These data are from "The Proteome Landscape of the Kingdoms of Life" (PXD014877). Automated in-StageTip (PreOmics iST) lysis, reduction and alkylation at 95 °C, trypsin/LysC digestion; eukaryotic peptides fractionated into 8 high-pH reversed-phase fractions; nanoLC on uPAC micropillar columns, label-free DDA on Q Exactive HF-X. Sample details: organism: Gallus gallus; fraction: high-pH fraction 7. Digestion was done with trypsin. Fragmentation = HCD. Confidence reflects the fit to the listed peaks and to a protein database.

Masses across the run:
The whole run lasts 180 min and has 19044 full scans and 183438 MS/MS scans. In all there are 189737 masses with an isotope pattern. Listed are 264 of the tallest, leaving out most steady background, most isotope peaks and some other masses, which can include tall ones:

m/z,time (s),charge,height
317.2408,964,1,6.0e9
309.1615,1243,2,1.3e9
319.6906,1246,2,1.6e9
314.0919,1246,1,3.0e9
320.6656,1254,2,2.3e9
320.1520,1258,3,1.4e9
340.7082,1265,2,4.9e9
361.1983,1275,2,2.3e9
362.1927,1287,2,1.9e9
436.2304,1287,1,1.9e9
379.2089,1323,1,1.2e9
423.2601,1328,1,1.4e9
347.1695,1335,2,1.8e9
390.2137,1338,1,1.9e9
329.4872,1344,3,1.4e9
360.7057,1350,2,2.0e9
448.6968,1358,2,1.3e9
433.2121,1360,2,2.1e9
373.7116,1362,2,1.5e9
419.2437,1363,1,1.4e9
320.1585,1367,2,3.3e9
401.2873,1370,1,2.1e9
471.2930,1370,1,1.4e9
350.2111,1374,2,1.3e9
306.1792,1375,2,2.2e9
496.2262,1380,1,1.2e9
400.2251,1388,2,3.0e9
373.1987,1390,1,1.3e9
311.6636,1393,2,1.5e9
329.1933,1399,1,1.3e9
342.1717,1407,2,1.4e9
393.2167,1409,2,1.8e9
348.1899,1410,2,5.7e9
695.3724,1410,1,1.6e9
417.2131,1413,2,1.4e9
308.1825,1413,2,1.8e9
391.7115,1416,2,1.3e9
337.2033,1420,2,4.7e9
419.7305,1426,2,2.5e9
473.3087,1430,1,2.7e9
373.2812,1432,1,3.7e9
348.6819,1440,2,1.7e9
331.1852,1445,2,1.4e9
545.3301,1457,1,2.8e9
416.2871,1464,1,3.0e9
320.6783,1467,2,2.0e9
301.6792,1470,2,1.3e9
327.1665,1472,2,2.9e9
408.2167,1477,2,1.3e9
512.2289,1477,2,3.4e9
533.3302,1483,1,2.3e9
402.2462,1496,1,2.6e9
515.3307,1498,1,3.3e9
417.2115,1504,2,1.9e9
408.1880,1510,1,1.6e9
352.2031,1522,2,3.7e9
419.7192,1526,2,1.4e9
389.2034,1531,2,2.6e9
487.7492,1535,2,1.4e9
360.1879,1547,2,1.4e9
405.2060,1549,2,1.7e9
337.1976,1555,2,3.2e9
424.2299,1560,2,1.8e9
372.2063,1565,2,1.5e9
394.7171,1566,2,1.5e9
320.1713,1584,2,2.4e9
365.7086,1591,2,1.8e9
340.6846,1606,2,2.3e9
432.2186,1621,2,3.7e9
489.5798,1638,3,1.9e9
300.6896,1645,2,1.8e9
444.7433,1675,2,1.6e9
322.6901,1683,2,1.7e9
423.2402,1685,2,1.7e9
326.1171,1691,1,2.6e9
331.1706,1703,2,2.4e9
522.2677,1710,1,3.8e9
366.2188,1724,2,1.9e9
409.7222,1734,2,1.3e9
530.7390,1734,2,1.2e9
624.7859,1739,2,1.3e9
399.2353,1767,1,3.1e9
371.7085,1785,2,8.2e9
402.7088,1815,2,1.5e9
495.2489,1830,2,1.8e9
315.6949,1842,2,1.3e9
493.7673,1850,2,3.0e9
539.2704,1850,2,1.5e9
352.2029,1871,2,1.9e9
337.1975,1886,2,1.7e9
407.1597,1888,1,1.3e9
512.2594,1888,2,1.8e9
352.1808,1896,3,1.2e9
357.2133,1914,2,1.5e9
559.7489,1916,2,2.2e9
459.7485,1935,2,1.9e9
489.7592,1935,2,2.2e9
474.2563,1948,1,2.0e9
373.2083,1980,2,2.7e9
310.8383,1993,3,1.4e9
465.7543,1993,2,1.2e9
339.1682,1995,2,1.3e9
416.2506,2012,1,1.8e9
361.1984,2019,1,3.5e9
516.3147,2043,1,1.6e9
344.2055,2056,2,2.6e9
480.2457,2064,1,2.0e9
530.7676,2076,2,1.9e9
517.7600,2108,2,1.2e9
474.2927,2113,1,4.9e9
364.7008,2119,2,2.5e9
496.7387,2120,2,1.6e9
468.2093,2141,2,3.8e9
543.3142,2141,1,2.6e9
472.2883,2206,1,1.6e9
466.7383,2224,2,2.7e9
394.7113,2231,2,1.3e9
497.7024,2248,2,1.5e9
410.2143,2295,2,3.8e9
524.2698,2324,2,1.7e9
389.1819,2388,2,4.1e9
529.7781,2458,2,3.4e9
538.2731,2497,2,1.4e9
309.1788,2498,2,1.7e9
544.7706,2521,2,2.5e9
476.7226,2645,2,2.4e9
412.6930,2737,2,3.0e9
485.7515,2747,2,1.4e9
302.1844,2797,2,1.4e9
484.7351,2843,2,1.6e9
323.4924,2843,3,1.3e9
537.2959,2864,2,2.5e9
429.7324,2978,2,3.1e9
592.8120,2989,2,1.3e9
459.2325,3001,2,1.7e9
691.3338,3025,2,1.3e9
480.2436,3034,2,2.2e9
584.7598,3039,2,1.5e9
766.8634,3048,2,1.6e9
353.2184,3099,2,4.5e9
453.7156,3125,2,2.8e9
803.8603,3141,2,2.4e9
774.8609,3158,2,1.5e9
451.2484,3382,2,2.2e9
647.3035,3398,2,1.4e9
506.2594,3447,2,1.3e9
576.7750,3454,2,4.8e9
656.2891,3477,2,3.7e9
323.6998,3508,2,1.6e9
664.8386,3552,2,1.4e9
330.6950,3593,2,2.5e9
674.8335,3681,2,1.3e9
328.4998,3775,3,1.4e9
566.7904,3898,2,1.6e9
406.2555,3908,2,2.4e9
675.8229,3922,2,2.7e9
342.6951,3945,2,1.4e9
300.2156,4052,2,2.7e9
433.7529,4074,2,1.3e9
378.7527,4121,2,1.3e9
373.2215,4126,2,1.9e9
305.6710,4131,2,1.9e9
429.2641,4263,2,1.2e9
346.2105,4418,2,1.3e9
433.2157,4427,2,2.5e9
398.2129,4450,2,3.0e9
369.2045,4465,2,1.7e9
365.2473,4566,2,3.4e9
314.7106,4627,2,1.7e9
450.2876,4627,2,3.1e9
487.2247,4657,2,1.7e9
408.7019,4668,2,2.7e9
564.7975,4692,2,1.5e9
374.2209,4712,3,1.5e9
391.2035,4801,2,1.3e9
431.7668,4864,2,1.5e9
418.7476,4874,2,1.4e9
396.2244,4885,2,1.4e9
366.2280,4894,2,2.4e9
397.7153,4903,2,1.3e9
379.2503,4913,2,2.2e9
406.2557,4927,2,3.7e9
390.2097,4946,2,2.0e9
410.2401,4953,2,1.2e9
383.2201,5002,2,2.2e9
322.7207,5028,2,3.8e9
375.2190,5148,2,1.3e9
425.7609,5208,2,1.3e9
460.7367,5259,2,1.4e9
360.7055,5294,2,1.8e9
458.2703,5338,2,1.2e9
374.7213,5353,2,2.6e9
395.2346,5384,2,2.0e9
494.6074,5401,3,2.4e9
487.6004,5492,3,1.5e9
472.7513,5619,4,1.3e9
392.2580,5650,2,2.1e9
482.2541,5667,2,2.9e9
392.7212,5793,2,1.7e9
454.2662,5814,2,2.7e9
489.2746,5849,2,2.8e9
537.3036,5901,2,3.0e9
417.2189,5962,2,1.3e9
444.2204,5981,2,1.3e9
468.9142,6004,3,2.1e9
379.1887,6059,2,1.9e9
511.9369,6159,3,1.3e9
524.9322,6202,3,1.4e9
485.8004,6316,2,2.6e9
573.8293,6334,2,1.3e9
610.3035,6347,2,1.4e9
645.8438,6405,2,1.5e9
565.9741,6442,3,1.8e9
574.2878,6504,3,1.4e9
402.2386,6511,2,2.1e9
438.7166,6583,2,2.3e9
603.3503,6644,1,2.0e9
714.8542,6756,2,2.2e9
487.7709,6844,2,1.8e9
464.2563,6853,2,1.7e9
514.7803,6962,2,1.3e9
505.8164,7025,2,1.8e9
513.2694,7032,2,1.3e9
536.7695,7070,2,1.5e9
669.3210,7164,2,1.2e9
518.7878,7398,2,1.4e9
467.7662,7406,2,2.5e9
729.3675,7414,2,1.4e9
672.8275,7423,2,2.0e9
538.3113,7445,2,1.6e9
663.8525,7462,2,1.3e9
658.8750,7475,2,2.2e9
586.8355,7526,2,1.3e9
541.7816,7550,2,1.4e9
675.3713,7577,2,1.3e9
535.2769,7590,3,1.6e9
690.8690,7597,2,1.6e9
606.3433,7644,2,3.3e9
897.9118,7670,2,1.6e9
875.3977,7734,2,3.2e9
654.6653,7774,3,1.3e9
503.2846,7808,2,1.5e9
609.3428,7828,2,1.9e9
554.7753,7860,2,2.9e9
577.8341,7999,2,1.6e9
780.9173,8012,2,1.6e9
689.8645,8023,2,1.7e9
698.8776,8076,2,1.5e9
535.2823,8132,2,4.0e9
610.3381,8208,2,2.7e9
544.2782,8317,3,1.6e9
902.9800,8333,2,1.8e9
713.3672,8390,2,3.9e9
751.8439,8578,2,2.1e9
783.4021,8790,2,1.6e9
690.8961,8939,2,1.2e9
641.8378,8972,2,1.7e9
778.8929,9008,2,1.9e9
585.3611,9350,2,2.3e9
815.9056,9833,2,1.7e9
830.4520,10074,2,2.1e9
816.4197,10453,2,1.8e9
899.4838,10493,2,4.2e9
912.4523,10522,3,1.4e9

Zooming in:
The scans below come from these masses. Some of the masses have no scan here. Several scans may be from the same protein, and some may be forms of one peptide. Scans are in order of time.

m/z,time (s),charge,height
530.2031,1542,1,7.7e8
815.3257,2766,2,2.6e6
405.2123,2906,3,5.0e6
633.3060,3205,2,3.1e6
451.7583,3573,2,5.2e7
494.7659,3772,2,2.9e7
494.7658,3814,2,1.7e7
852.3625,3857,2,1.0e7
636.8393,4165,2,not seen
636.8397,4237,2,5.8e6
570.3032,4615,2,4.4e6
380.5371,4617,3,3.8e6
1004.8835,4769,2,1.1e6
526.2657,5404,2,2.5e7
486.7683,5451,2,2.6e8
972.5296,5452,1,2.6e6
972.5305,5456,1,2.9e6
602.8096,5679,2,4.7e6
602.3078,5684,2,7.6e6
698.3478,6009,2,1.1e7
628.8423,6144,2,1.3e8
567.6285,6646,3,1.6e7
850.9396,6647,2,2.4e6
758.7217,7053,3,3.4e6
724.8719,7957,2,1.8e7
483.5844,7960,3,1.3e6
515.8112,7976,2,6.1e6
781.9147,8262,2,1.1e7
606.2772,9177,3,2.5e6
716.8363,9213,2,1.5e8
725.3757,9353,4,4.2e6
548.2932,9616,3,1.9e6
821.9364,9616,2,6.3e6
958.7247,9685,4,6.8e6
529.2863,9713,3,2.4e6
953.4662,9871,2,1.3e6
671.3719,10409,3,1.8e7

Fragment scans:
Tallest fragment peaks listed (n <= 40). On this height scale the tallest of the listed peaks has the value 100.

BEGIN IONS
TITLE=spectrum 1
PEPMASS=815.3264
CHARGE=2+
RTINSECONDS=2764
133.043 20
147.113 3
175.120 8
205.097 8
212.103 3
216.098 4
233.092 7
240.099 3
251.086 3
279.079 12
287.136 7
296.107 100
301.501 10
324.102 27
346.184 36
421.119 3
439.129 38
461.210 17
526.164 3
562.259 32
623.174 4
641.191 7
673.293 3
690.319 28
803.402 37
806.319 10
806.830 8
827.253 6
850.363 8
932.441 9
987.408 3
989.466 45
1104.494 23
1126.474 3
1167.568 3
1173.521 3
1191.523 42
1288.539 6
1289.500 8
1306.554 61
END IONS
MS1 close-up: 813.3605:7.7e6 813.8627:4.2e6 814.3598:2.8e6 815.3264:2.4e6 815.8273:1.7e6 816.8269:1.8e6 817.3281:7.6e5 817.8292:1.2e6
Match: C[Carbamidomethyl]YDSDGELQTDGNR [very strong, 99%]
Protein: BH3-interacting domain death agonist (BID, Q8JGM8)
Ion assignments:
133.04,a1
175.12,y1
296.11,a2
324.10,b2
346.18,y3
421.12,b3-H2O
439.13,b3
461.21,y4
526.16,b4
562.26,y5
623.17,b5-H2O
641.19,b5
673.29,y6-NH3
690.32,y6
803.40,y7
806.32,precursor-H2O 2+
827.25,b7
932.44,y8
989.47,y9
1104.49,y10
1173.52,y11-H2O
1191.52,y11
1288.54,y12-H2O
1306.55,y12

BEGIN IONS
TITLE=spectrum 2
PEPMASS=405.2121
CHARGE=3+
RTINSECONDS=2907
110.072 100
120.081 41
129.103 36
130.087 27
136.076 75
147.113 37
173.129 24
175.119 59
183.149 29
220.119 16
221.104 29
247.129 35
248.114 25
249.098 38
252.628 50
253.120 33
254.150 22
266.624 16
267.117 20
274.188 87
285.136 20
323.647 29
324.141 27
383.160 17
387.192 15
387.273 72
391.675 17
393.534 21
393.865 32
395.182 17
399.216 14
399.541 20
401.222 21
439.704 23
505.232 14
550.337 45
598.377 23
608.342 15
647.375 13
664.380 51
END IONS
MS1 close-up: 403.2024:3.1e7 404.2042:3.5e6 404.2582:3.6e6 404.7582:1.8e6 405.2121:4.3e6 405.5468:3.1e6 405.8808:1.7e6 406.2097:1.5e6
Match: QHFHNYIVR [very strong, 99%]
Protein: BH3-interacting domain death agonist (BID, Q8JGM8)
Ion assignments:
110.07,immonium H
120.08,immonium F
136.08,immonium Y
175.12,y1
248.11,b2-H2O
249.10,b2-NH3
266.62,b4-H2O 2+
267.12,b4-NH3 2+
274.19,y2
285.14,internal HF
323.65,b5-H2O 2+
324.14,b5-NH3 2+
387.27,y3
395.18,b3-H2O
399.54,precursor-NH3 3+
401.22,y6 2+
550.34,y4
664.38,y5

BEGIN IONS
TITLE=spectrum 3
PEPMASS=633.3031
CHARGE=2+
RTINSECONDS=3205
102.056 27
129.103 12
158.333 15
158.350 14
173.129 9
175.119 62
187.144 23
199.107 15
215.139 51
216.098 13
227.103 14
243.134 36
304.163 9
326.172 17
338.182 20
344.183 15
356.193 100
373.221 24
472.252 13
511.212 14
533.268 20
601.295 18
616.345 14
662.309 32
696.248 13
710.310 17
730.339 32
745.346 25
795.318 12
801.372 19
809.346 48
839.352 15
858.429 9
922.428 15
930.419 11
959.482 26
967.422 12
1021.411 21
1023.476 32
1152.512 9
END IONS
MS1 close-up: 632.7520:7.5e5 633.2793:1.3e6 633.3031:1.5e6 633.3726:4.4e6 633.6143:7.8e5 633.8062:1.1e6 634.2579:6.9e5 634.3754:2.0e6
Match: LETLM[Oxidation]ETQER [very strong, 99%]
Protein: 3-hydroxy-3-methylglutaryl coenzyme A reductase (HMGCR, A0A8V0Y352)
Ion assignments:
102.06,immonium E
175.12,y1
215.14,a2
243.13,b2
304.16,y2
326.17,b3-H2O
344.18,b3
533.27,y4
662.31,y5
745.35,y6-CH4SO
809.35,y6
858.43,y7-CH4SO
922.43,y7
959.48,y8-CH4SO
1023.48,y8
1152.51,y9

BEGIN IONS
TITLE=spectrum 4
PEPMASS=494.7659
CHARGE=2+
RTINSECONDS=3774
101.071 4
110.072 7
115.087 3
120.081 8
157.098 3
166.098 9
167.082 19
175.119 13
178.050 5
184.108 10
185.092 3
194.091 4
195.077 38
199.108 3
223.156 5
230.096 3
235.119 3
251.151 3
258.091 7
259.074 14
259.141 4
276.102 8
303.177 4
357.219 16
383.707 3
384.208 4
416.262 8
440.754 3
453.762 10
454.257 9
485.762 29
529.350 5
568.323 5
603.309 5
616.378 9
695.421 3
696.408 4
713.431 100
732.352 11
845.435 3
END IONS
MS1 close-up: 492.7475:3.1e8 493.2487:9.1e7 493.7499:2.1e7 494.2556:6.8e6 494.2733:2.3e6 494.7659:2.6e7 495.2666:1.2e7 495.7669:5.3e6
Match: QM[Oxidation]PSLLQR [very strong, 99%]
Protein: BH3-interacting domain death agonist (BID, Q8JGM8)
Ion assignments:
101.07,a1
157.10,internal PS-CO
167.08,internal PS-H2O
175.12,y1
185.09,internal PS
258.09,b2-H2O
259.07,b2-NH3
276.10,b2
303.18,y2
357.22,y6 2+
416.26,y3
485.76,precursor-H2O 2+
529.35,y4
616.38,y5
695.42,y6-H2O
696.41,y6-NH3
713.43,y6

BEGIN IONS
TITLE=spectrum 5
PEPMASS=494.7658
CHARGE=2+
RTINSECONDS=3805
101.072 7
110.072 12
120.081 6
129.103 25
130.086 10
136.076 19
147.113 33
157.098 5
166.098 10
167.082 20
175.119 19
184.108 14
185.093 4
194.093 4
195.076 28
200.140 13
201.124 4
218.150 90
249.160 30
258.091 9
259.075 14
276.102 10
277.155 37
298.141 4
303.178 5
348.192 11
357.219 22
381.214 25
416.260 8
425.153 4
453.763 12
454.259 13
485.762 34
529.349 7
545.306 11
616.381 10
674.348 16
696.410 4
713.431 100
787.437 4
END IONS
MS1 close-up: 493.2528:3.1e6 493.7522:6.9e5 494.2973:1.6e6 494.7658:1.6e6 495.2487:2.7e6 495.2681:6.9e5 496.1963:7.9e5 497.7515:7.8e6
Same precursor as scan 4. Shared peaks include scan 4's b2, y1, y2, y3, y4, y5, y6 and y6 2+.
Match: QM[Oxidation]PSLLQR [very strong, 99%]
Protein: BH3-interacting domain death agonist (BID, Q8JGM8)
Ion assignments:
101.07,a1
175.12,y1
258.09,b2-H2O
259.08,b2-NH3
276.10,b2
303.18,y2
357.22,y6 2+
416.26,y3
485.76,precursor-H2O 2+
529.35,y4
616.38,y5
696.41,y6-NH3
713.43,y6

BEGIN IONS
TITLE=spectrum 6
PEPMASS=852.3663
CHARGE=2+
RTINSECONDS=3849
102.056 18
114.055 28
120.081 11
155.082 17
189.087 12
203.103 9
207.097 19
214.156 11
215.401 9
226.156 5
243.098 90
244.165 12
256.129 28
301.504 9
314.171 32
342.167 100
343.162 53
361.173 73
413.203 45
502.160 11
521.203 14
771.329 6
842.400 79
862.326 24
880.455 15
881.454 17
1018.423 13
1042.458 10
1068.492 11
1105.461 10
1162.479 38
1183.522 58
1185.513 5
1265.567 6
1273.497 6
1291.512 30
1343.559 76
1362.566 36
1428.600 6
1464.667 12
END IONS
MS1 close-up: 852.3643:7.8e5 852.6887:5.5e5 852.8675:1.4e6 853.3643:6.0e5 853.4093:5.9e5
Match: not identified

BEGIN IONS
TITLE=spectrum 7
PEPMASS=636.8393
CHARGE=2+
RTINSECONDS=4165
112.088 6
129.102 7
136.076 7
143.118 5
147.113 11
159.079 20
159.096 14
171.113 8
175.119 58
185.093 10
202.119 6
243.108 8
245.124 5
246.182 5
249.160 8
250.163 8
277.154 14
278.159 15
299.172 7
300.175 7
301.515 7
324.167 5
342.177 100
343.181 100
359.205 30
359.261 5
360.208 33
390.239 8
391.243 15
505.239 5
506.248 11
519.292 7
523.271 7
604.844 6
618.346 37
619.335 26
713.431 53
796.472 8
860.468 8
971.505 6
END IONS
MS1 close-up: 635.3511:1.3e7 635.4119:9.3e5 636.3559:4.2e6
Match: VANQM[Oxidation]PSLLQR [strong, 90%]
Protein: BH3-interacting domain death agonist (BID, Q8JGM8)
Ion assignments:
112.09,immonium R-NH3
143.12,a2
171.11,b2
175.12,y1
300.18,y5-NH3 2+
604.84,precursor-CH4SO 2+
713.43,y6
796.47,y7-CH4SO
860.47,y7
971.51,y8-NH3

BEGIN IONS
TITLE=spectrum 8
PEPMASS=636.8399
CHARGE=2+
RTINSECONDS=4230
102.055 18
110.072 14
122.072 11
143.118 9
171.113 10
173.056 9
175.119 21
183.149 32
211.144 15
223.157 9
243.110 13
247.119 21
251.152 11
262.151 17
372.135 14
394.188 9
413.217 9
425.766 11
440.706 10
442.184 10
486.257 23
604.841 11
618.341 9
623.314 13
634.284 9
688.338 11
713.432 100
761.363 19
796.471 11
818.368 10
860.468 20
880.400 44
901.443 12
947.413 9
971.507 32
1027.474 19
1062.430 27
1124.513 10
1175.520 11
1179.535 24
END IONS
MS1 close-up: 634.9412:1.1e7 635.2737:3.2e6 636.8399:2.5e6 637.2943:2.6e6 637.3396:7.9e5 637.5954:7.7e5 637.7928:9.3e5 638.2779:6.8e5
Same precursor as scan 7. Shared peaks include scan 7's b2, y1, y6 and y7.
Match: VANQM[Oxidation]PSLLQR [strong, 90%]
Protein: BH3-interacting domain death agonist (BID, Q8JGM8)
Ion assignments:
143.12,a2
171.11,b2
175.12,y1
413.22,b4
486.26,y8-NH3 2+
604.84,precursor-CH4SO 2+
713.43,y6
796.47,y7-CH4SO
860.47,y7
971.51,y8-NH3

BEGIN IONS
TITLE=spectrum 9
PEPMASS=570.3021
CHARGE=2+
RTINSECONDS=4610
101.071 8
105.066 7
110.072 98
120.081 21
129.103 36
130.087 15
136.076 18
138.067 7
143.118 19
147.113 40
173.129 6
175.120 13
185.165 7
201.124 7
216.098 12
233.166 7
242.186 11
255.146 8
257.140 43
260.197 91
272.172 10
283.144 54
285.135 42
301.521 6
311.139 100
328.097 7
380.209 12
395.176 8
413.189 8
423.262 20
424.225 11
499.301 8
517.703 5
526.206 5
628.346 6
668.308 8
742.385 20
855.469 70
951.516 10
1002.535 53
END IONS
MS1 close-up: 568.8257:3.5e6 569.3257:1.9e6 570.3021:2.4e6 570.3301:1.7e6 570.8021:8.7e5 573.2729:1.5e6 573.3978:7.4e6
Match: HFLNENLPR [very strong, 99%]
Protein: BH3-interacting domain death agonist (BID, Q8JGM8)
Ion assignments:
110.07,immonium H
120.08,immonium F
175.12,y1
255.15,y2-NH3
257.14,a2
272.17,y2
285.14,b2
380.21,b3-H2O
499.30,y4
628.35,y5
742.39,y6
855.47,y7
1002.54,y8

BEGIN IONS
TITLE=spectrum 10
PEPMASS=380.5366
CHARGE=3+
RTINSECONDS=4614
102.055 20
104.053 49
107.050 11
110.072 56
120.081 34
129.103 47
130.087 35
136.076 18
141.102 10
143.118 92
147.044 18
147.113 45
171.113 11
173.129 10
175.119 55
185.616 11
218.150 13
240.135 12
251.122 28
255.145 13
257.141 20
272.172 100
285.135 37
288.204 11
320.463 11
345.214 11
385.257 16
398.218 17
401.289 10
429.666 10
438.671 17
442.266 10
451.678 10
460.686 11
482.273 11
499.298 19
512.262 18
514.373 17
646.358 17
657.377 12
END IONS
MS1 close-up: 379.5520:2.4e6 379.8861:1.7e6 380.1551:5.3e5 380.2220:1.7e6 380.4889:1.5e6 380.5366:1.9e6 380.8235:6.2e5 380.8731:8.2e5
The same neutral mass as scan 9, at another charge and at about the same time. The peaks in common include that scan's b2, y1, y2 and y4.
Match: HFLNENLPR [very strong, 99%]
Protein: BH3-interacting domain death agonist (BID, Q8JGM8)
Ion assignments:
102.06,immonium E
110.07,immonium H
120.08,immonium F
175.12,y1
255.15,y2-NH3
257.14,a2
272.17,y2
285.14,b2
385.26,y3
398.22,b3
482.27,y4-NH3
499.30,y4
512.26,b4

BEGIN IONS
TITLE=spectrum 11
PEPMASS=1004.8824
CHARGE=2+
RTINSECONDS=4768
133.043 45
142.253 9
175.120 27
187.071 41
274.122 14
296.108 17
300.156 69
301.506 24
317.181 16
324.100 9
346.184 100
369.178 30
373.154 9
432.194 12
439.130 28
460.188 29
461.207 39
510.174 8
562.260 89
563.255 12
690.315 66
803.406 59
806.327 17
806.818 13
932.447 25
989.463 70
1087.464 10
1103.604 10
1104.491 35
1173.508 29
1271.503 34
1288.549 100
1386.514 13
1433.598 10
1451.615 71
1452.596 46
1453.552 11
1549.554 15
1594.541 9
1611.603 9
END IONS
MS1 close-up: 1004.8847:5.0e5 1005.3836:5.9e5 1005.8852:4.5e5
Relative to scan 1, the neutral mass is about 379.11 Da heavier. Shared peaks include that scan's y3, y4, y5, y6, y7, y8, y9 and y10.
Match: DALC[Carbamidomethyl]YDS[Phospho]DGELQTDGNR [very strong, 99%]
Protein: BH3-interacting domain death agonist (BID, Q8JGM8)
Ion assignments:
133.04,immonium C(cam)
175.12,y1
187.07,b2
274.12,internal LC[Carbamidomethyl]
296.11,internal C[Carbamidomethyl]Y-CO
300.16,b3
324.10,internal C[Carbamidomethyl]Y
346.18,y3
432.19,a4
439.13,internal C[Carbamidomethyl]YD
460.19,b4
461.21,y4
562.26,y5
690.32,y6
803.41,y7
806.33,y14-H3PO4 2+
932.45,y8
989.46,y9
1087.46,y10-NH3
1104.49,y10
1173.51,y11-H3PO4
1271.50,y11
1288.55,y12-H3PO4
1386.51,y12
1451.62,y13-H3PO4
1549.55,y13
1611.60,y14-H3PO4

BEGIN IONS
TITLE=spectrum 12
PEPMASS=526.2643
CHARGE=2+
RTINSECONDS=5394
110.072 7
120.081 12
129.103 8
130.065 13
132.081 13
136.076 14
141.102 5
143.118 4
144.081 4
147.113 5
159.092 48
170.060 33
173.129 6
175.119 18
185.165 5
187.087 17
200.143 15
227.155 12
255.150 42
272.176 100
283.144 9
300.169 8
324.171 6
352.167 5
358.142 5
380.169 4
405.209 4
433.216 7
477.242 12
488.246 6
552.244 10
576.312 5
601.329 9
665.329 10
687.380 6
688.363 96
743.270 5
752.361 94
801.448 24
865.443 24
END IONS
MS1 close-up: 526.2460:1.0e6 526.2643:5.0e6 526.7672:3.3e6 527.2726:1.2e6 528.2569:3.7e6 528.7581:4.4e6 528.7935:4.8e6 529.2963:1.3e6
Match: WISIM[Oxidation]TER [strong, 95%]
Protein: Annexin A2 (ANXA2, P19620, Sus scrofa) (or a close relative)
Ion assignments:
159.09,immonium W
175.12,y1
272.18,a2
300.17,b2
405.21,y3
488.25,y4-CH4SO
552.24,y4
601.33,y5-CH4SO
665.33,y5
688.36,y6-CH4SO
752.36,y6
801.45,y7-CH4SO
865.44,y7

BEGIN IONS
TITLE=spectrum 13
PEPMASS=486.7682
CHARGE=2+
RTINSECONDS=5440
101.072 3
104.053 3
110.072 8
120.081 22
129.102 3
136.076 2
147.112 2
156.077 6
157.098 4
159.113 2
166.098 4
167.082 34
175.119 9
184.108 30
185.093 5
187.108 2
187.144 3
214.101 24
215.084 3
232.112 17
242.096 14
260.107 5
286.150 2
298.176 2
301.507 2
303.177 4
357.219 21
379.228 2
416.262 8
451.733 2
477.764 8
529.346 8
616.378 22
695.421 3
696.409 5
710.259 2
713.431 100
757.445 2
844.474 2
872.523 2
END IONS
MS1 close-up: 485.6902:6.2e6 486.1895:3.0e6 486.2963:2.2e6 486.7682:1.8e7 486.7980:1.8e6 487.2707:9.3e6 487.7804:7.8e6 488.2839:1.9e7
Relative to scan 5, the neutral mass is about 16.00 Da lighter. Shared peaks include scan 5's y1, y2, y3, y4, y5, y6 and y6 2+. Shifted by that mass: that scan's b2 to 260.11.
Match: QMPSLLQR [very strong, 99%]
Protein: BH3-interacting domain death agonist (BID, Q8JGM8)
Ion assignments:
101.07,a1
104.05,immonium M
157.10,internal PS-CO
167.08,internal PS-H2O
175.12,y1
185.09,internal PS
232.11,a2
242.10,b2-H2O
260.11,b2
286.15,y2-NH3
298.18,internal PSL
303.18,y2
357.22,y6 2+
416.26,y3
477.76,precursor-H2O 2+
529.35,y4
616.38,y5
695.42,y6-H2O
696.41,y6-NH3
713.43,y6
844.47,y7

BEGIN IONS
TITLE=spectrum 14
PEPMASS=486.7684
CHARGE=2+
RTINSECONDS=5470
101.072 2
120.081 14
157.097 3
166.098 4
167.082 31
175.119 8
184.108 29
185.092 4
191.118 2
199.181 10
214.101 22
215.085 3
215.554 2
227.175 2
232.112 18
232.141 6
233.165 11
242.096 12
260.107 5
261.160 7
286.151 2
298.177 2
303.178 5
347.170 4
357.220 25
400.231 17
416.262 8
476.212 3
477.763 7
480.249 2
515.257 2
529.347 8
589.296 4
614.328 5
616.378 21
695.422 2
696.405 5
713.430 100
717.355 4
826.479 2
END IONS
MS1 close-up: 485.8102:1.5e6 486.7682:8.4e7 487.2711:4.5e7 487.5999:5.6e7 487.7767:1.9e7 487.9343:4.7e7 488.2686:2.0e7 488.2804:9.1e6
Same precursor as scan 13. The peaks in common include that scan's b2, y1, y2, y3, y4, y5, y6 and y6 2+.
Match: QMPSLLQR [very strong, 99%]
Protein: BH3-interacting domain death agonist (BID, Q8JGM8)
Ion assignments:
101.07,a1
157.10,internal PS-CO
167.08,internal PS-H2O
175.12,y1
185.09,internal PS
199.18,internal LL-CO
227.18,internal LL
232.11,a2
242.10,b2-H2O
260.11,b2
286.15,y2-NH3
298.18,internal PSL
303.18,y2
357.22,y6 2+
416.26,y3
477.76,precursor-H2O 2+
529.35,y4
616.38,y5
695.42,y6-H2O
696.41,y6-NH3
713.43,y6

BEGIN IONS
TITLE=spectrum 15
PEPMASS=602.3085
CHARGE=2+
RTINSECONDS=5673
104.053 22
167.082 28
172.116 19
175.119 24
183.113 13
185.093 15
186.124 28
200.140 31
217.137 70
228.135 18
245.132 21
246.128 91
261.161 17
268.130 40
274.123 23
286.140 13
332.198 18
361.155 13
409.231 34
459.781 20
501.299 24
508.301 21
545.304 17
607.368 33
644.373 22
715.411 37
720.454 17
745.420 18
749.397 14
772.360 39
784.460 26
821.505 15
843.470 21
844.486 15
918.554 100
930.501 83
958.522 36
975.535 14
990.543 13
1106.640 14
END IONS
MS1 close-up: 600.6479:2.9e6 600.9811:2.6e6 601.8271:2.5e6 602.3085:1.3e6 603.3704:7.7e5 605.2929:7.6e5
Match: C[Carbamidomethyl]LSQAVEGLAR [very strong, 99%]
Protein: BH3-interacting domain death agonist (BID, Q8JGM8)
Ion assignments:
175.12,y1
246.13,a2
268.13,internal VEG-H2O
274.12,b2
286.14,internal VEG
361.16,b3
545.30,y5
644.37,y6
715.41,y7
843.47,y8
930.50,y9

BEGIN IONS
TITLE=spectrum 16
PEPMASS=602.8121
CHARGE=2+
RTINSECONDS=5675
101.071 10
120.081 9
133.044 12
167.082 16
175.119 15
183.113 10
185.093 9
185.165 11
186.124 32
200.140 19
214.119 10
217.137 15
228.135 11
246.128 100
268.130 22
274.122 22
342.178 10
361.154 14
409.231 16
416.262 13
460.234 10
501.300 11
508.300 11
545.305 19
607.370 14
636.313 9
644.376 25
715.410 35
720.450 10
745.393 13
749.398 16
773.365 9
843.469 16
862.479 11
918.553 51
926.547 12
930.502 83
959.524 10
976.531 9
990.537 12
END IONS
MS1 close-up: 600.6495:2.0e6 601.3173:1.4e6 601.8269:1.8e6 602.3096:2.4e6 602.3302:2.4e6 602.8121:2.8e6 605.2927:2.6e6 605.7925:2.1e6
Match: C[Carbamidomethyl]LSQAVEGLAR as its M+1 isotope [very strong, 99%]
Protein: BH3-interacting domain death agonist (BID, Q8JGM8)
Ion assignments:
101.07,immonium Q
133.04,a1
175.12,y1
246.13,a2
274.12,b2
361.15,b3
416.26,y4
545.31,y5
644.38,y6
715.41,y7
843.47,y8
930.50,y9

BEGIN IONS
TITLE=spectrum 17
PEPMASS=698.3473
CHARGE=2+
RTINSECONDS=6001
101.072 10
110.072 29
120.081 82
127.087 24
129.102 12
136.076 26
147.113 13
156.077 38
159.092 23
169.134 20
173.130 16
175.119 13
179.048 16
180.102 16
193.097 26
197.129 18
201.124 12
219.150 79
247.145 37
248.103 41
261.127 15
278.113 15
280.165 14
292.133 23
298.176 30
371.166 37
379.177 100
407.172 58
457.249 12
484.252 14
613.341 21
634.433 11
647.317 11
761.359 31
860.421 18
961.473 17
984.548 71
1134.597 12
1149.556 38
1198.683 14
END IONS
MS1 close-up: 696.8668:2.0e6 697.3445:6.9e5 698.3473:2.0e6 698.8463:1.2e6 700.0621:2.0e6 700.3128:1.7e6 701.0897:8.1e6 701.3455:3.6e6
Match: VFSTTVNYISQH [very strong, 99%]
Protein: BH3-interacting domain death agonist (BID, Q8JGM8)
Ion assignments:
101.07,immonium Q
110.07,immonium H
120.08,immonium F
136.08,immonium Y
156.08,y1
173.13,internal TV-CO
201.12,internal TV
219.15,a2
247.15,b2
278.11,internal NY
371.17,y3
484.25,y4
647.32,y5
761.36,y6
860.42,y7
961.47,y8
1149.56,y10

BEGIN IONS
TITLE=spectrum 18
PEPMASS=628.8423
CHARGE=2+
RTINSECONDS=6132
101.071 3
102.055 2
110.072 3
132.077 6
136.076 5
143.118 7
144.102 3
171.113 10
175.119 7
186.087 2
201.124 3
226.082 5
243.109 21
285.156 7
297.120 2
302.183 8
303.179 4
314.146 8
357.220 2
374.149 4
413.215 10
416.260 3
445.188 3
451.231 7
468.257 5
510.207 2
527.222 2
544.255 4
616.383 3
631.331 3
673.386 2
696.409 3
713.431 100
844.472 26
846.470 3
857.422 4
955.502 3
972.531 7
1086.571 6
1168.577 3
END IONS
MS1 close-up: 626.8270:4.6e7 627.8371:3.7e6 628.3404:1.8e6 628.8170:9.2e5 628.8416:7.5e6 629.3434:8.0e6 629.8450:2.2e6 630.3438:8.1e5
Compared with scan 7, the neutral mass is about 15.99 Da lighter. Recurring here: scan 7's b2, y1 and y6. Moved by the same mass: scan 7's y7 to 844.47.
Match: VANQMPSLLQR [very strong, 99%]
Protein: BH3-interacting domain death agonist (BID, Q8JGM8)
Ion assignments:
101.07,immonium Q
143.12,a2
171.11,b2
175.12,y1
186.09,internal AN
201.12,internal SL
243.11,internal NQ
285.16,b3
303.18,y2
314.15,internal ANQ
357.22,y6 2+
374.15,internal NQM
413.22,b4
416.26,y3
445.19,internal ANQM
544.26,b5
616.38,y5
696.41,y6-NH3
713.43,y6
844.47,y7
955.50,y8-NH3
972.53,y8
1086.57,y9

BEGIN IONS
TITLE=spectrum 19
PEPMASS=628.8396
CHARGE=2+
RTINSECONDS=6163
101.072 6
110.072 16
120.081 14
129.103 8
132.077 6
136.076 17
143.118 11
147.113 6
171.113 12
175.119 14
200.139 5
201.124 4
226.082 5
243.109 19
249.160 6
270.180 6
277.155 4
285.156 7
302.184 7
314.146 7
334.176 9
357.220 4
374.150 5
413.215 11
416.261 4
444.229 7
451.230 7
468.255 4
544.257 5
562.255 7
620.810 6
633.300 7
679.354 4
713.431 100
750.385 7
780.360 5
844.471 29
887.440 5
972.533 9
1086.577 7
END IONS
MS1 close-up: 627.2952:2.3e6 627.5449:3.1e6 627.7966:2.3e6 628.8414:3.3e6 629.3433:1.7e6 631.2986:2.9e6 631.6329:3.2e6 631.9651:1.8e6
Same precursor as scan 18. Recurring here: scan 18's b5, y1, y3, y6, y6 2+, y7, y8 and y9.
Match: VANQMPSLLQR [very strong, 99%]
Protein: BH3-interacting domain death agonist (BID, Q8JGM8)
Ion assignments:
101.07,immonium Q
143.12,a2
171.11,b2
175.12,y1
201.12,internal SL
243.11,internal NQ
285.16,b3
314.15,internal ANQ
357.22,y6 2+
374.15,internal NQM
413.22,b4
416.26,y3
544.26,b5
713.43,y6
844.47,y7
972.53,y8
1086.58,y9

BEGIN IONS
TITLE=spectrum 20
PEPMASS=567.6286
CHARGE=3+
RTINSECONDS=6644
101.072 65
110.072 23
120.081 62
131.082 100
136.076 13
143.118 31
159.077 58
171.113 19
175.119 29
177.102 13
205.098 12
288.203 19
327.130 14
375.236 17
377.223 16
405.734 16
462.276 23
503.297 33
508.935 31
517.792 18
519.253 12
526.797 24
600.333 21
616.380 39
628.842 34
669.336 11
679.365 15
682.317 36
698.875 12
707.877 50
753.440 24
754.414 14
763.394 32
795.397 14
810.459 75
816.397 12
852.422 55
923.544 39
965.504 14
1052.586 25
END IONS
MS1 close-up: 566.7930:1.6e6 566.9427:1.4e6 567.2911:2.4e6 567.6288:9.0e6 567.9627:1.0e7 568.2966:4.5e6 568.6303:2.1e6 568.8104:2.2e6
Match: SAQGTGFELGHLQSIR [very strong, 99%]
Protein: Palmitoyltransferase (ZDHHC5, A0A8V1ACZ6)
Ion assignments:
101.07,immonium Q
110.07,immonium H
120.08,immonium F
131.08,a2
143.12,internal LG-CO
159.08,b2
171.11,internal LG
175.12,y1
177.10,internal GF-CO
205.10,internal GF
288.20,y2
327.13,b4-NH3
375.24,y3
377.22,y6 2+
405.73,y7 2+
462.28,y8 2+
503.30,y4
517.79,y9-H2O 2+
526.80,y9 2+
600.33,y10 2+
616.38,y5
628.84,y11 2+
679.37,y12 2+
698.88,y13-H2O 2+
707.88,y13 2+
753.44,y6
763.39,y14-NH3 2+
810.46,y7
923.54,y8
1052.59,y9

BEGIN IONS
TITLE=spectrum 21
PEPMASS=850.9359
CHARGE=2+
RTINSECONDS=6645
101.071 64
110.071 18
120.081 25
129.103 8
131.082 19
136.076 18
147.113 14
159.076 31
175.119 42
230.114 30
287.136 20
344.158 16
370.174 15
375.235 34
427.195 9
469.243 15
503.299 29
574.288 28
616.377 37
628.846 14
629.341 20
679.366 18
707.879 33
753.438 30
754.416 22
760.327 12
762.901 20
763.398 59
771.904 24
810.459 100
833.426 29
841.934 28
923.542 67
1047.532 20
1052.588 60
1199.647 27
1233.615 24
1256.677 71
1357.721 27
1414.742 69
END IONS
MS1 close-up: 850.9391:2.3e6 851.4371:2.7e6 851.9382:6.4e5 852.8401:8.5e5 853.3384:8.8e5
The same neutral mass as scan 20, at another charge and at about the same time. The peaks in common include that scan's y5, y6, y7, y8, y9, y11 2+, y12 2+ and y13 2+.
Match: SAQGTGFELGHLQSIR [very strong, 99%]
Protein: Palmitoyltransferase (ZDHHC5, A0A8V1ACZ6)
Ion assignments:
101.07,immonium Q
110.07,immonium H
120.08,immonium F
131.08,a2
159.08,b2
175.12,y1
287.14,b3
344.16,b4
375.24,y3
427.20,b5-H2O
503.30,y4
616.38,y5
628.85,y11 2+
679.37,y12 2+
707.88,y13 2+
753.44,y6
760.33,b8-H2O
762.90,y14-H2O 2+
763.40,y14-NH3 2+
771.90,y14 2+
810.46,y7
841.93,precursor-H2O 2+
923.54,y8
1052.59,y9
1199.65,y10
1256.68,y11
1357.72,y12
1414.74,y13

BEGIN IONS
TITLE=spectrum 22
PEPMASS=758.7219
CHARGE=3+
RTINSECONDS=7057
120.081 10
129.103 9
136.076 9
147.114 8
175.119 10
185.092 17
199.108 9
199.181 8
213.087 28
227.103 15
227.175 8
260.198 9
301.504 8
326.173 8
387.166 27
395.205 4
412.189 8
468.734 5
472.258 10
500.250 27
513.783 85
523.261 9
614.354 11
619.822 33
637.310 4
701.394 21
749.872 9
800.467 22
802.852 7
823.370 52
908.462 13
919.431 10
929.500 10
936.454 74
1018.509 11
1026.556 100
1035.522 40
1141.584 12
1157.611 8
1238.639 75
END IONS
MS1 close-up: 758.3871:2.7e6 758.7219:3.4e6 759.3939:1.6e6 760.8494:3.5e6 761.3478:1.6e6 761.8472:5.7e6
Match: SGHLQNGELVPDPEVNEAIVR as its M+1 isotope [very strong, 99%]
Protein: BH3-interacting domain death agonist (BID, Q8JGM8)
Ion assignments:
175.12,y1
185.09,internal PD-CO
199.11,internal PE-CO
213.09,internal PD
227.10,internal PE
326.17,internal PEV
395.21,b4
412.19,b8 2+
468.73,b9 2+
513.78,y9 2+
523.26,b5
619.82,y11 2+
637.31,b6
701.39,y6
800.47,y7
823.37,b8
908.46,a9
919.43,b9-NH3
929.50,y8
936.45,b9
1026.56,y9
1035.52,b10
1141.58,y10
1238.64,y11

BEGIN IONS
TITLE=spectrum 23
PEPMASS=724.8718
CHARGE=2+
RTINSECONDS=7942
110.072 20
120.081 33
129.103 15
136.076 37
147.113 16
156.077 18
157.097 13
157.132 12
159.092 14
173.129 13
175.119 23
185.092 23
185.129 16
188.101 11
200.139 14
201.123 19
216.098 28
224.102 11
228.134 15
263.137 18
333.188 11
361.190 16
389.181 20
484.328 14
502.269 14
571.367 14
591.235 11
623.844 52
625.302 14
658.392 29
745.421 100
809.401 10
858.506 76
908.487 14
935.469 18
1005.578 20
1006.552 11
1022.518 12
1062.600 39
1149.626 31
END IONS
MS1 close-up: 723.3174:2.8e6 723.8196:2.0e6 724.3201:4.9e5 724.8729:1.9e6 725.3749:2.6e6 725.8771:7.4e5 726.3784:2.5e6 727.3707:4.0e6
Match: DSPSGFLSSSPVLR [very strong, 99%]
Protein: Family with sequence similarity 117 member A (FAM117A, A0A8V1ADX1)
Ion assignments:
120.08,immonium F
157.10,internal SP-CO
173.13,internal LS-CO
175.12,y1
185.09,internal SP
201.12,internal LS
389.18,internal PSGF
484.33,y4
502.27,internal PSGFL
571.37,y5
591.24,b6
623.84,y12 2+
658.39,y6
745.42,y7
858.51,y8
1005.58,y9
1062.60,y10
1149.63,y11

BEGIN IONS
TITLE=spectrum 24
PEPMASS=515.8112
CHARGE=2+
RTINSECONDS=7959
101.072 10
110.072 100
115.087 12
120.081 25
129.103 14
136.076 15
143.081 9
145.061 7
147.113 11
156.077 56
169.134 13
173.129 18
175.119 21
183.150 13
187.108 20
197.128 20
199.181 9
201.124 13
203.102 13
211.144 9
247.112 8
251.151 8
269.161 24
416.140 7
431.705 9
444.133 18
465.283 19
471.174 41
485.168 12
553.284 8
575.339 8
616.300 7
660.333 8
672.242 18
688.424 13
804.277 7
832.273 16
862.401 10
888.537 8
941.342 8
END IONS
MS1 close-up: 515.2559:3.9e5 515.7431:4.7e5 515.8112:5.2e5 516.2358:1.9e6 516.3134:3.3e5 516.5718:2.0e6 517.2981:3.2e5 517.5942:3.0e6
Match: none found

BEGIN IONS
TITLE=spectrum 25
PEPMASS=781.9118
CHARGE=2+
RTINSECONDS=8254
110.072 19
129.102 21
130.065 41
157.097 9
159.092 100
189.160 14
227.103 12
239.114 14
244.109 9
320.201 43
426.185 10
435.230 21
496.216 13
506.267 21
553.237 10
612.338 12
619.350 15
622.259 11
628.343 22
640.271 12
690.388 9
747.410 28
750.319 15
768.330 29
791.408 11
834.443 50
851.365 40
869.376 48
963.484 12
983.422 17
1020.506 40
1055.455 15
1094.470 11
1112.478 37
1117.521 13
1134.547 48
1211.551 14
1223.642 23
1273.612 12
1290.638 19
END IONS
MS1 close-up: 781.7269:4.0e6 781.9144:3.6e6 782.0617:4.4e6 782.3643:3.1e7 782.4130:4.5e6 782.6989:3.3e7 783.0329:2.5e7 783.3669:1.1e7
Match: LPEPSSLQYLPYR [weak, 60%] / RNTQKYLQEEPR as its M+1 isotope [very weak, 5%]
Protein: 3-hydroxy-3-methylglutaryl coenzyme A reductase (HMGCR, A0A8V0Y352), if the peptide is right
Ion assignments, taking the likeliest candidate:
435.23,y3
506.27,b5-H2O
834.44,b8-H2O
1223.64,y10

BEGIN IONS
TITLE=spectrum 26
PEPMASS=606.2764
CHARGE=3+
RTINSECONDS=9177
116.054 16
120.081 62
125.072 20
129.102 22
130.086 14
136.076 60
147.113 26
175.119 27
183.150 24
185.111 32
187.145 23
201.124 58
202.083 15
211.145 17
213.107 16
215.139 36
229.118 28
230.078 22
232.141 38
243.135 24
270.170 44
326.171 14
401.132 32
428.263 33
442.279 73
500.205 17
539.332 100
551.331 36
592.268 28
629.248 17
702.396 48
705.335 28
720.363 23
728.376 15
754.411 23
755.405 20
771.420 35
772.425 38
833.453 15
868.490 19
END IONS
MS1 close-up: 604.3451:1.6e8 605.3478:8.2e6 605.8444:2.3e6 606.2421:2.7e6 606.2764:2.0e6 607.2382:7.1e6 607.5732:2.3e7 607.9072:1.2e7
Match: unassigned

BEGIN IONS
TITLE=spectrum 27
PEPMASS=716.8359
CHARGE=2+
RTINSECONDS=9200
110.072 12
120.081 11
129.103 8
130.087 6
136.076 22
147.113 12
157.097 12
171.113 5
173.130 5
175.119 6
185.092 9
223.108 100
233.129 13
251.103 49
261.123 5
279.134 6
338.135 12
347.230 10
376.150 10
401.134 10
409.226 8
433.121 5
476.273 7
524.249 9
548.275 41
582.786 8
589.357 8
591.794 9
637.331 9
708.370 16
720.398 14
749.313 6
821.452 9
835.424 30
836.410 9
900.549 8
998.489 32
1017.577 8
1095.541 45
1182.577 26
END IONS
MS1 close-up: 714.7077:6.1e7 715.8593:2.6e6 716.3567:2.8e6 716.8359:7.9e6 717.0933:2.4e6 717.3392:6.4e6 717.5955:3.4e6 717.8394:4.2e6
Match: SYSPYDMLESIK [very strong, 99%]
Protein: Annexin A2 (ANXA2, P19620, Sus scrofa)
Ion assignments:
129.10,y1-H2O
130.09,y1-NH3
136.08,immonium Y
147.11,y1
157.10,internal SP-CO
185.09,internal SP
223.11,a2
233.13,internal PY-CO
251.10,b2
261.12,internal PY
338.14,b3
347.23,y3
376.15,internal PYD
476.27,y4
548.28,y9 2+
582.79,y10-H2O 2+
589.36,y5
591.79,y10 2+
720.40,y6
835.42,y7
998.49,y8
1095.54,y9
1182.58,y10

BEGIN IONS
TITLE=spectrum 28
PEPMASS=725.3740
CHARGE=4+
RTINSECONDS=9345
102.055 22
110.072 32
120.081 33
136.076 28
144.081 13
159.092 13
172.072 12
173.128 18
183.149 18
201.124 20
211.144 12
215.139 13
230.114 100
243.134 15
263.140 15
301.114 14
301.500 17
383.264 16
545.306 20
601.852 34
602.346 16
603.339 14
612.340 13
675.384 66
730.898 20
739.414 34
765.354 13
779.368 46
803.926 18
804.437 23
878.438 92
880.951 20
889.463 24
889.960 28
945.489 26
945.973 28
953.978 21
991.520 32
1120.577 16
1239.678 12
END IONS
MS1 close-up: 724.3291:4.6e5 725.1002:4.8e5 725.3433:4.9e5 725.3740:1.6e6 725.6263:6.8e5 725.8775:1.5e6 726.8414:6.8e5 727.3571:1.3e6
Match: TYPLLSNPSFSSVIC[Carbamidomethyl]QLIVDNIFDR [weak, 60%]
Protein: tRNA (32-2'-O)-methyltransferase regulator THADA (CELE_Y92H12A.5, W6RTG0, Caenorhabditis elegans), if the peptide is right
Ion assignments:
120.08,immonium F
136.08,immonium Y
779.37,y6
878.44,y7
880.95,y15-H2O 2+
889.96,y15 2+
991.52,y8
1120.58,b10

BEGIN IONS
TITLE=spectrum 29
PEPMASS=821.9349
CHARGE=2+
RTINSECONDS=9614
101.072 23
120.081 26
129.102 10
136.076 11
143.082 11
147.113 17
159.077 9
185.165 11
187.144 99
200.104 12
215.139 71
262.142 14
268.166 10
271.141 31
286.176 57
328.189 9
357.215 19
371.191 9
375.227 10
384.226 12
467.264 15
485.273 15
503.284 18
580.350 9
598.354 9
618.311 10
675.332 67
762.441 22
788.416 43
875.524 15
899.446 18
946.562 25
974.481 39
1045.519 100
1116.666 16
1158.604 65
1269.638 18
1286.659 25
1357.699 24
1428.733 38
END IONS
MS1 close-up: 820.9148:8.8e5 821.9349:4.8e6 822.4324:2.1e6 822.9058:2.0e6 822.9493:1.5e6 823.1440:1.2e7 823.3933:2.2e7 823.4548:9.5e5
Match: TIAAQLAE[Carbamidomethyl]IGDQLDK [strong, 90%]
Protein: BH3-interacting domain death agonist (BID, Q8JGM8)
Ion assignments:
101.07,immonium Q
129.10,y1-H2O
143.08,internal AA
147.11,y1
187.14,a2
200.10,internal AQ
215.14,b2
262.14,y2
268.17,b3-H2O
271.14,internal AAQ
286.18,b3
357.22,b4
371.19,internal LAE[Carbamidomethyl]
375.23,y3
384.23,internal IAAQ
467.26,b5-H2O
485.27,b5
503.28,y4
580.35,b6-H2O
598.35,b6
618.31,y5
675.33,y6
788.42,y7
974.48,y8
1045.52,y9
1158.60,y10
1269.64,y11-NH3
1286.66,y11
1357.70,y12
1428.73,y13

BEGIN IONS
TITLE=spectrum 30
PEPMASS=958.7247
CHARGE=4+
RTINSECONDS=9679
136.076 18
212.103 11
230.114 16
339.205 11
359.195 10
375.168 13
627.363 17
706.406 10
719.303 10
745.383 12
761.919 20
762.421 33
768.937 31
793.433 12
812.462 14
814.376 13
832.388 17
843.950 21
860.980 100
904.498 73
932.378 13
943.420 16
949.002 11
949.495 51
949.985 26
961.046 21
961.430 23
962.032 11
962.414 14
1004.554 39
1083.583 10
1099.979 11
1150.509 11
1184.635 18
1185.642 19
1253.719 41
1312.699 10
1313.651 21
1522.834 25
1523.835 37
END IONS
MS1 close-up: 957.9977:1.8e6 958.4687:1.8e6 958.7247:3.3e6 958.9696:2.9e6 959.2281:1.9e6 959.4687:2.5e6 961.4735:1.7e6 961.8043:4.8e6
Match: GSGDASLMLEPSSGSC[Carbamidomethyl]SSLSLSPSPSVPLHLSPHTPVR as its M+1 isotope [strong, 90%]
Protein: Family with sequence similarity 117 member A (FAM117A, A0A8V1ADX1)
Ion assignments:
627.36,y11 2+
706.41,y6
719.30,b8
768.94,y14 2+
793.43,y7
812.46,y15 2+
814.38,b9-H2O
832.39,b9
860.98,y16 2+
904.50,y17 2+
943.42,b10-H2O
961.05,y18 2+
961.43,b10
1004.55,y19 2+
1253.72,y11

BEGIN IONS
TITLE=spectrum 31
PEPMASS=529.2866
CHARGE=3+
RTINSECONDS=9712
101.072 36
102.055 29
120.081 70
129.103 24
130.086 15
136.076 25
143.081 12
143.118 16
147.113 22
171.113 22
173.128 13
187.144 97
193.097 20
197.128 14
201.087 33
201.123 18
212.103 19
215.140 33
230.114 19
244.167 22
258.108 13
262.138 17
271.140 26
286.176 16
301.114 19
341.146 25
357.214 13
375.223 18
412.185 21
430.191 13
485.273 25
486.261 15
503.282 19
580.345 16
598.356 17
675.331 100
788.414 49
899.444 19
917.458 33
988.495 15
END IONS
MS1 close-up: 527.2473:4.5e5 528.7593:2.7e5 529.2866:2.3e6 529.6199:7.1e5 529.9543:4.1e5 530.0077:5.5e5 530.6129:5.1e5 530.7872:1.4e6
Relative to scan 29, the neutral mass is about 57.02 Da lighter. The peaks in common include that scan's b5, b6, y1, y2, y3, y4, y6 and y7. Shifted by that mass: scan 29's y8 to 917.46, y9 to 988.50.
Match: TIAAQLAEIGDQLDK [very strong, 99%]
Protein: BH3-interacting domain death agonist (BID, Q8JGM8)
Ion assignments:
101.07,immonium Q
102.06,immonium E
129.10,y1-H2O
130.09,y1-NH3
143.08,internal AA
143.12,internal IG-CO
147.11,y1
171.11,internal IG
187.14,a2
197.13,b2-H2O
201.09,internal AE
215.14,b2
262.14,y2
271.14,internal AAQ
286.18,b3
301.11,internal GDQ
357.21,b4
375.22,y3
485.27,b5
486.26,y4-NH3
503.28,y4
580.35,b6-H2O
598.36,b6
675.33,y6
788.41,y7
899.44,y8-H2O
917.46,y8
988.50,y9

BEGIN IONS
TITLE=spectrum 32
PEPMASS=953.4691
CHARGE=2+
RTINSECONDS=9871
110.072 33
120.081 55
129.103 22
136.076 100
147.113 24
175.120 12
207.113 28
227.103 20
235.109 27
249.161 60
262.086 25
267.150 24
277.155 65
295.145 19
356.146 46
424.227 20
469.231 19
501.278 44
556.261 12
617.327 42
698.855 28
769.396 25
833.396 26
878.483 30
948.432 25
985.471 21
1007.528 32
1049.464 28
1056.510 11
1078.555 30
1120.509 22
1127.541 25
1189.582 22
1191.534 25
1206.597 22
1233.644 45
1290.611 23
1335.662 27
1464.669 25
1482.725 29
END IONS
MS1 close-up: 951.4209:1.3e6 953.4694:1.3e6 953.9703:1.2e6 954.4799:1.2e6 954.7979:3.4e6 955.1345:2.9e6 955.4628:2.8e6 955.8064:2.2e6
Match: YIFFEQAETESTLSLK [strong, 90%]
Protein: 3-hydroxy-3-methylglutaryl coenzyme A reductase (HMGCR, A0A8V0Y352)
Ion assignments:
120.08,immonium F
129.10,y1-H2O
136.08,immonium Y
147.11,y1
249.16,a2
267.15,internal FF-CO
277.16,b2
295.15,internal FF
424.23,b3
878.48,y8
1007.53,y9
1078.56,y10
1189.58,y11-NH3
1335.66,y12
1482.73,y13

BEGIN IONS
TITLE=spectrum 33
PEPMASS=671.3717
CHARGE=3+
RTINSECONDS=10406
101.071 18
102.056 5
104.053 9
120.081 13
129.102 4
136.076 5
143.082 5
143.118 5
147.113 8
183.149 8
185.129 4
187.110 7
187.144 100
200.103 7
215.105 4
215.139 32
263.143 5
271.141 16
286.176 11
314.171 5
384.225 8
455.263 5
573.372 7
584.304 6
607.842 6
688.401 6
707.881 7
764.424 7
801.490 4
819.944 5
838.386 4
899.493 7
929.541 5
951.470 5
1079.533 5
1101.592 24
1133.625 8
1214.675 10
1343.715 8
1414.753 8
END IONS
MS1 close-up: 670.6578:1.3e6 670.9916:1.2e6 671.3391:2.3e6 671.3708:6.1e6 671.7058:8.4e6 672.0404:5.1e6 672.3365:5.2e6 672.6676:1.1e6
Relative to scan 29, the neutral mass is about 369.24 Da heavier. The peaks in common include that scan's b2, b3 and y1. Shifted by that mass: scan 29's y8 to 1343.72 (y11 here), y9 to 1414.75 (y12 here).
Match: TIAAQLAEIGDQLDK[Carbamidomethyl]QIK [moderate, 70%]
Protein: BH3-interacting domain death agonist (BID, Q8JGM8), if the peptide is right
Ion assignments:
101.07,immonium Q
102.06,immonium E
129.10,y1-H2O
143.08,internal AA
147.11,y1
185.13,internal IA
187.14,a2
200.10,internal AQ
215.14,b2
271.14,internal AAQ
286.18,b3
314.17,internal LAE
384.23,internal IAAQ
573.37,y4
607.84,y10 2+
688.40,y5
707.88,y12 2+
764.42,y13 2+
801.49,y6
819.94,y14-NH3 2+
899.49,y16 2+
929.54,y7
1101.59,y9
1214.68,y10
1343.72,y11
1414.75,y12

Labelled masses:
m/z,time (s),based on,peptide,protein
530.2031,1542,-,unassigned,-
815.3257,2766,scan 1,C[Carbamidomethyl]YDSDGELQTDGNR,BID
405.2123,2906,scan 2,QHFHNYIVR,BID
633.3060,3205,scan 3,LETLM[Oxidation]ETQER,HMGCR
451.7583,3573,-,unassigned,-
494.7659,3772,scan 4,QM[Oxidation]PSLLQR,BID
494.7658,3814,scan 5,QM[Oxidation]PSLLQR,BID
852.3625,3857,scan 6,unassigned,-
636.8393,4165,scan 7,VANQM[Oxidation]PSLLQR,BID
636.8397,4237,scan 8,VANQM[Oxidation]PSLLQR,BID
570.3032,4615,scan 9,HFLNENLPR,BID
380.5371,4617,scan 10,HFLNENLPR,BID
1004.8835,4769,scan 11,DALC[Carbamidomethyl]YDS[Phospho]DGELQTDGNR,BID
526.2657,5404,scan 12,WISIM[Oxidation]TER,ANXA2 (or a close relative)
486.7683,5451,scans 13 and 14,QMPSLLQR,BID
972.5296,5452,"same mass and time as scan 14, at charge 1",QMPSLLQR,BID
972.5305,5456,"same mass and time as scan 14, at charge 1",QMPSLLQR,BID
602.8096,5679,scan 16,C[Carbamidomethyl]LSQAVEGLAR as its M+1 isotope,BID
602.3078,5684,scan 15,C[Carbamidomethyl]LSQAVEGLAR,BID
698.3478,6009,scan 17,VFSTTVNYISQH,BID
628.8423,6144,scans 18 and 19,VANQMPSLLQR,BID
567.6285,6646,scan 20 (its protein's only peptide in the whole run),SAQGTGFELGHLQSIR,ZDHHC5 (rests on one peptide)
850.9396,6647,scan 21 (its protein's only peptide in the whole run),SAQGTGFELGHLQSIR,ZDHHC5 (rests on one peptide)
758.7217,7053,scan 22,SGHLQNGELVPDPEVNEAIVR as its M+1 isotope,BID
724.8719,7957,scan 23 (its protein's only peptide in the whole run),DSPSGFLSSSPVLR,FAM117A (rests on one peptide)
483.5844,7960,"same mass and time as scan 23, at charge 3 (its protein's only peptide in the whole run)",DSPSGFLSSSPVLR,FAM117A (rests on one peptide)
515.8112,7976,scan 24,unassigned,-
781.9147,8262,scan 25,LPEPSSLQYLPYR (uncertain),"HMGCR, if the peptide is right"
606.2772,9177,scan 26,unassigned,-
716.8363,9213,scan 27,SYSPYDMLESIK,ANXA2
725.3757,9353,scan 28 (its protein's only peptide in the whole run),TYPLLSNPSFSSVIC[Carbamidomethyl]QLIVDNIFDR (uncertain),"tRNA (32-2'-O)-methyltransferase regulator THADA (W6RTG0), if the peptide is right (rests on one peptide)"
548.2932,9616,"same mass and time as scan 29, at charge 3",TIAAQLAE[Carbamidomethyl]IGDQLDK,BID
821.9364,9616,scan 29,TIAAQLAE[Carbamidomethyl]IGDQLDK,BID
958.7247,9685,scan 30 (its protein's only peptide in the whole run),GSGDASLMLEPSSGSC[Carbamidomethyl]SSLSLSPSPSVPLHLSPHTPVR as its M+1 isotope,FAM117A (rests on one peptide)
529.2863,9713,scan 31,TIAAQLAEIGDQLDK,BID
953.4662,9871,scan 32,YIFFEQAETESTLSLK,HMGCR
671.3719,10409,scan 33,TIAAQLAEIGDQLDK[Carbamidomethyl]QIK (uncertain),"BID, if the peptide is right"

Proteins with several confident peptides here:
- Scans 1, 2, 4, 5, 7, 8, 9, 10, 11, 13, 14, 15, 16, 17, 18, 19, 22, 29 and 31: 10 peptides of BH3-interacting domain death agonist (BID, Q8JGM8). These scans cover residues 48-100, 113-121, 127-137 and 160-189 of its 193 residues. Scan 33 may belong here too.
- Scans 3 and 32: 2 peptides of 3-hydroxy-3-methylglutaryl coenzyme A reductase (HMGCR, A0A8V0Y352). These scans cover residues 389-404 and 531-540 of its 938 residues. Scan 25 may belong here too.
- Scans 12 and 27: 2 peptides of Annexin A2 (ANXA2, P19620, Sus scrofa). These scans cover residues 213-220 and 234-245 of its 339 residues. 1 of the peptides could also come from a close relative.
- Scans 23 and 30: 2 peptides of Family with sequence similarity 117 member A (FAM117A, A0A8V1ADX1). These scans cover residues 189-202 and 250-287 of its 459 residues.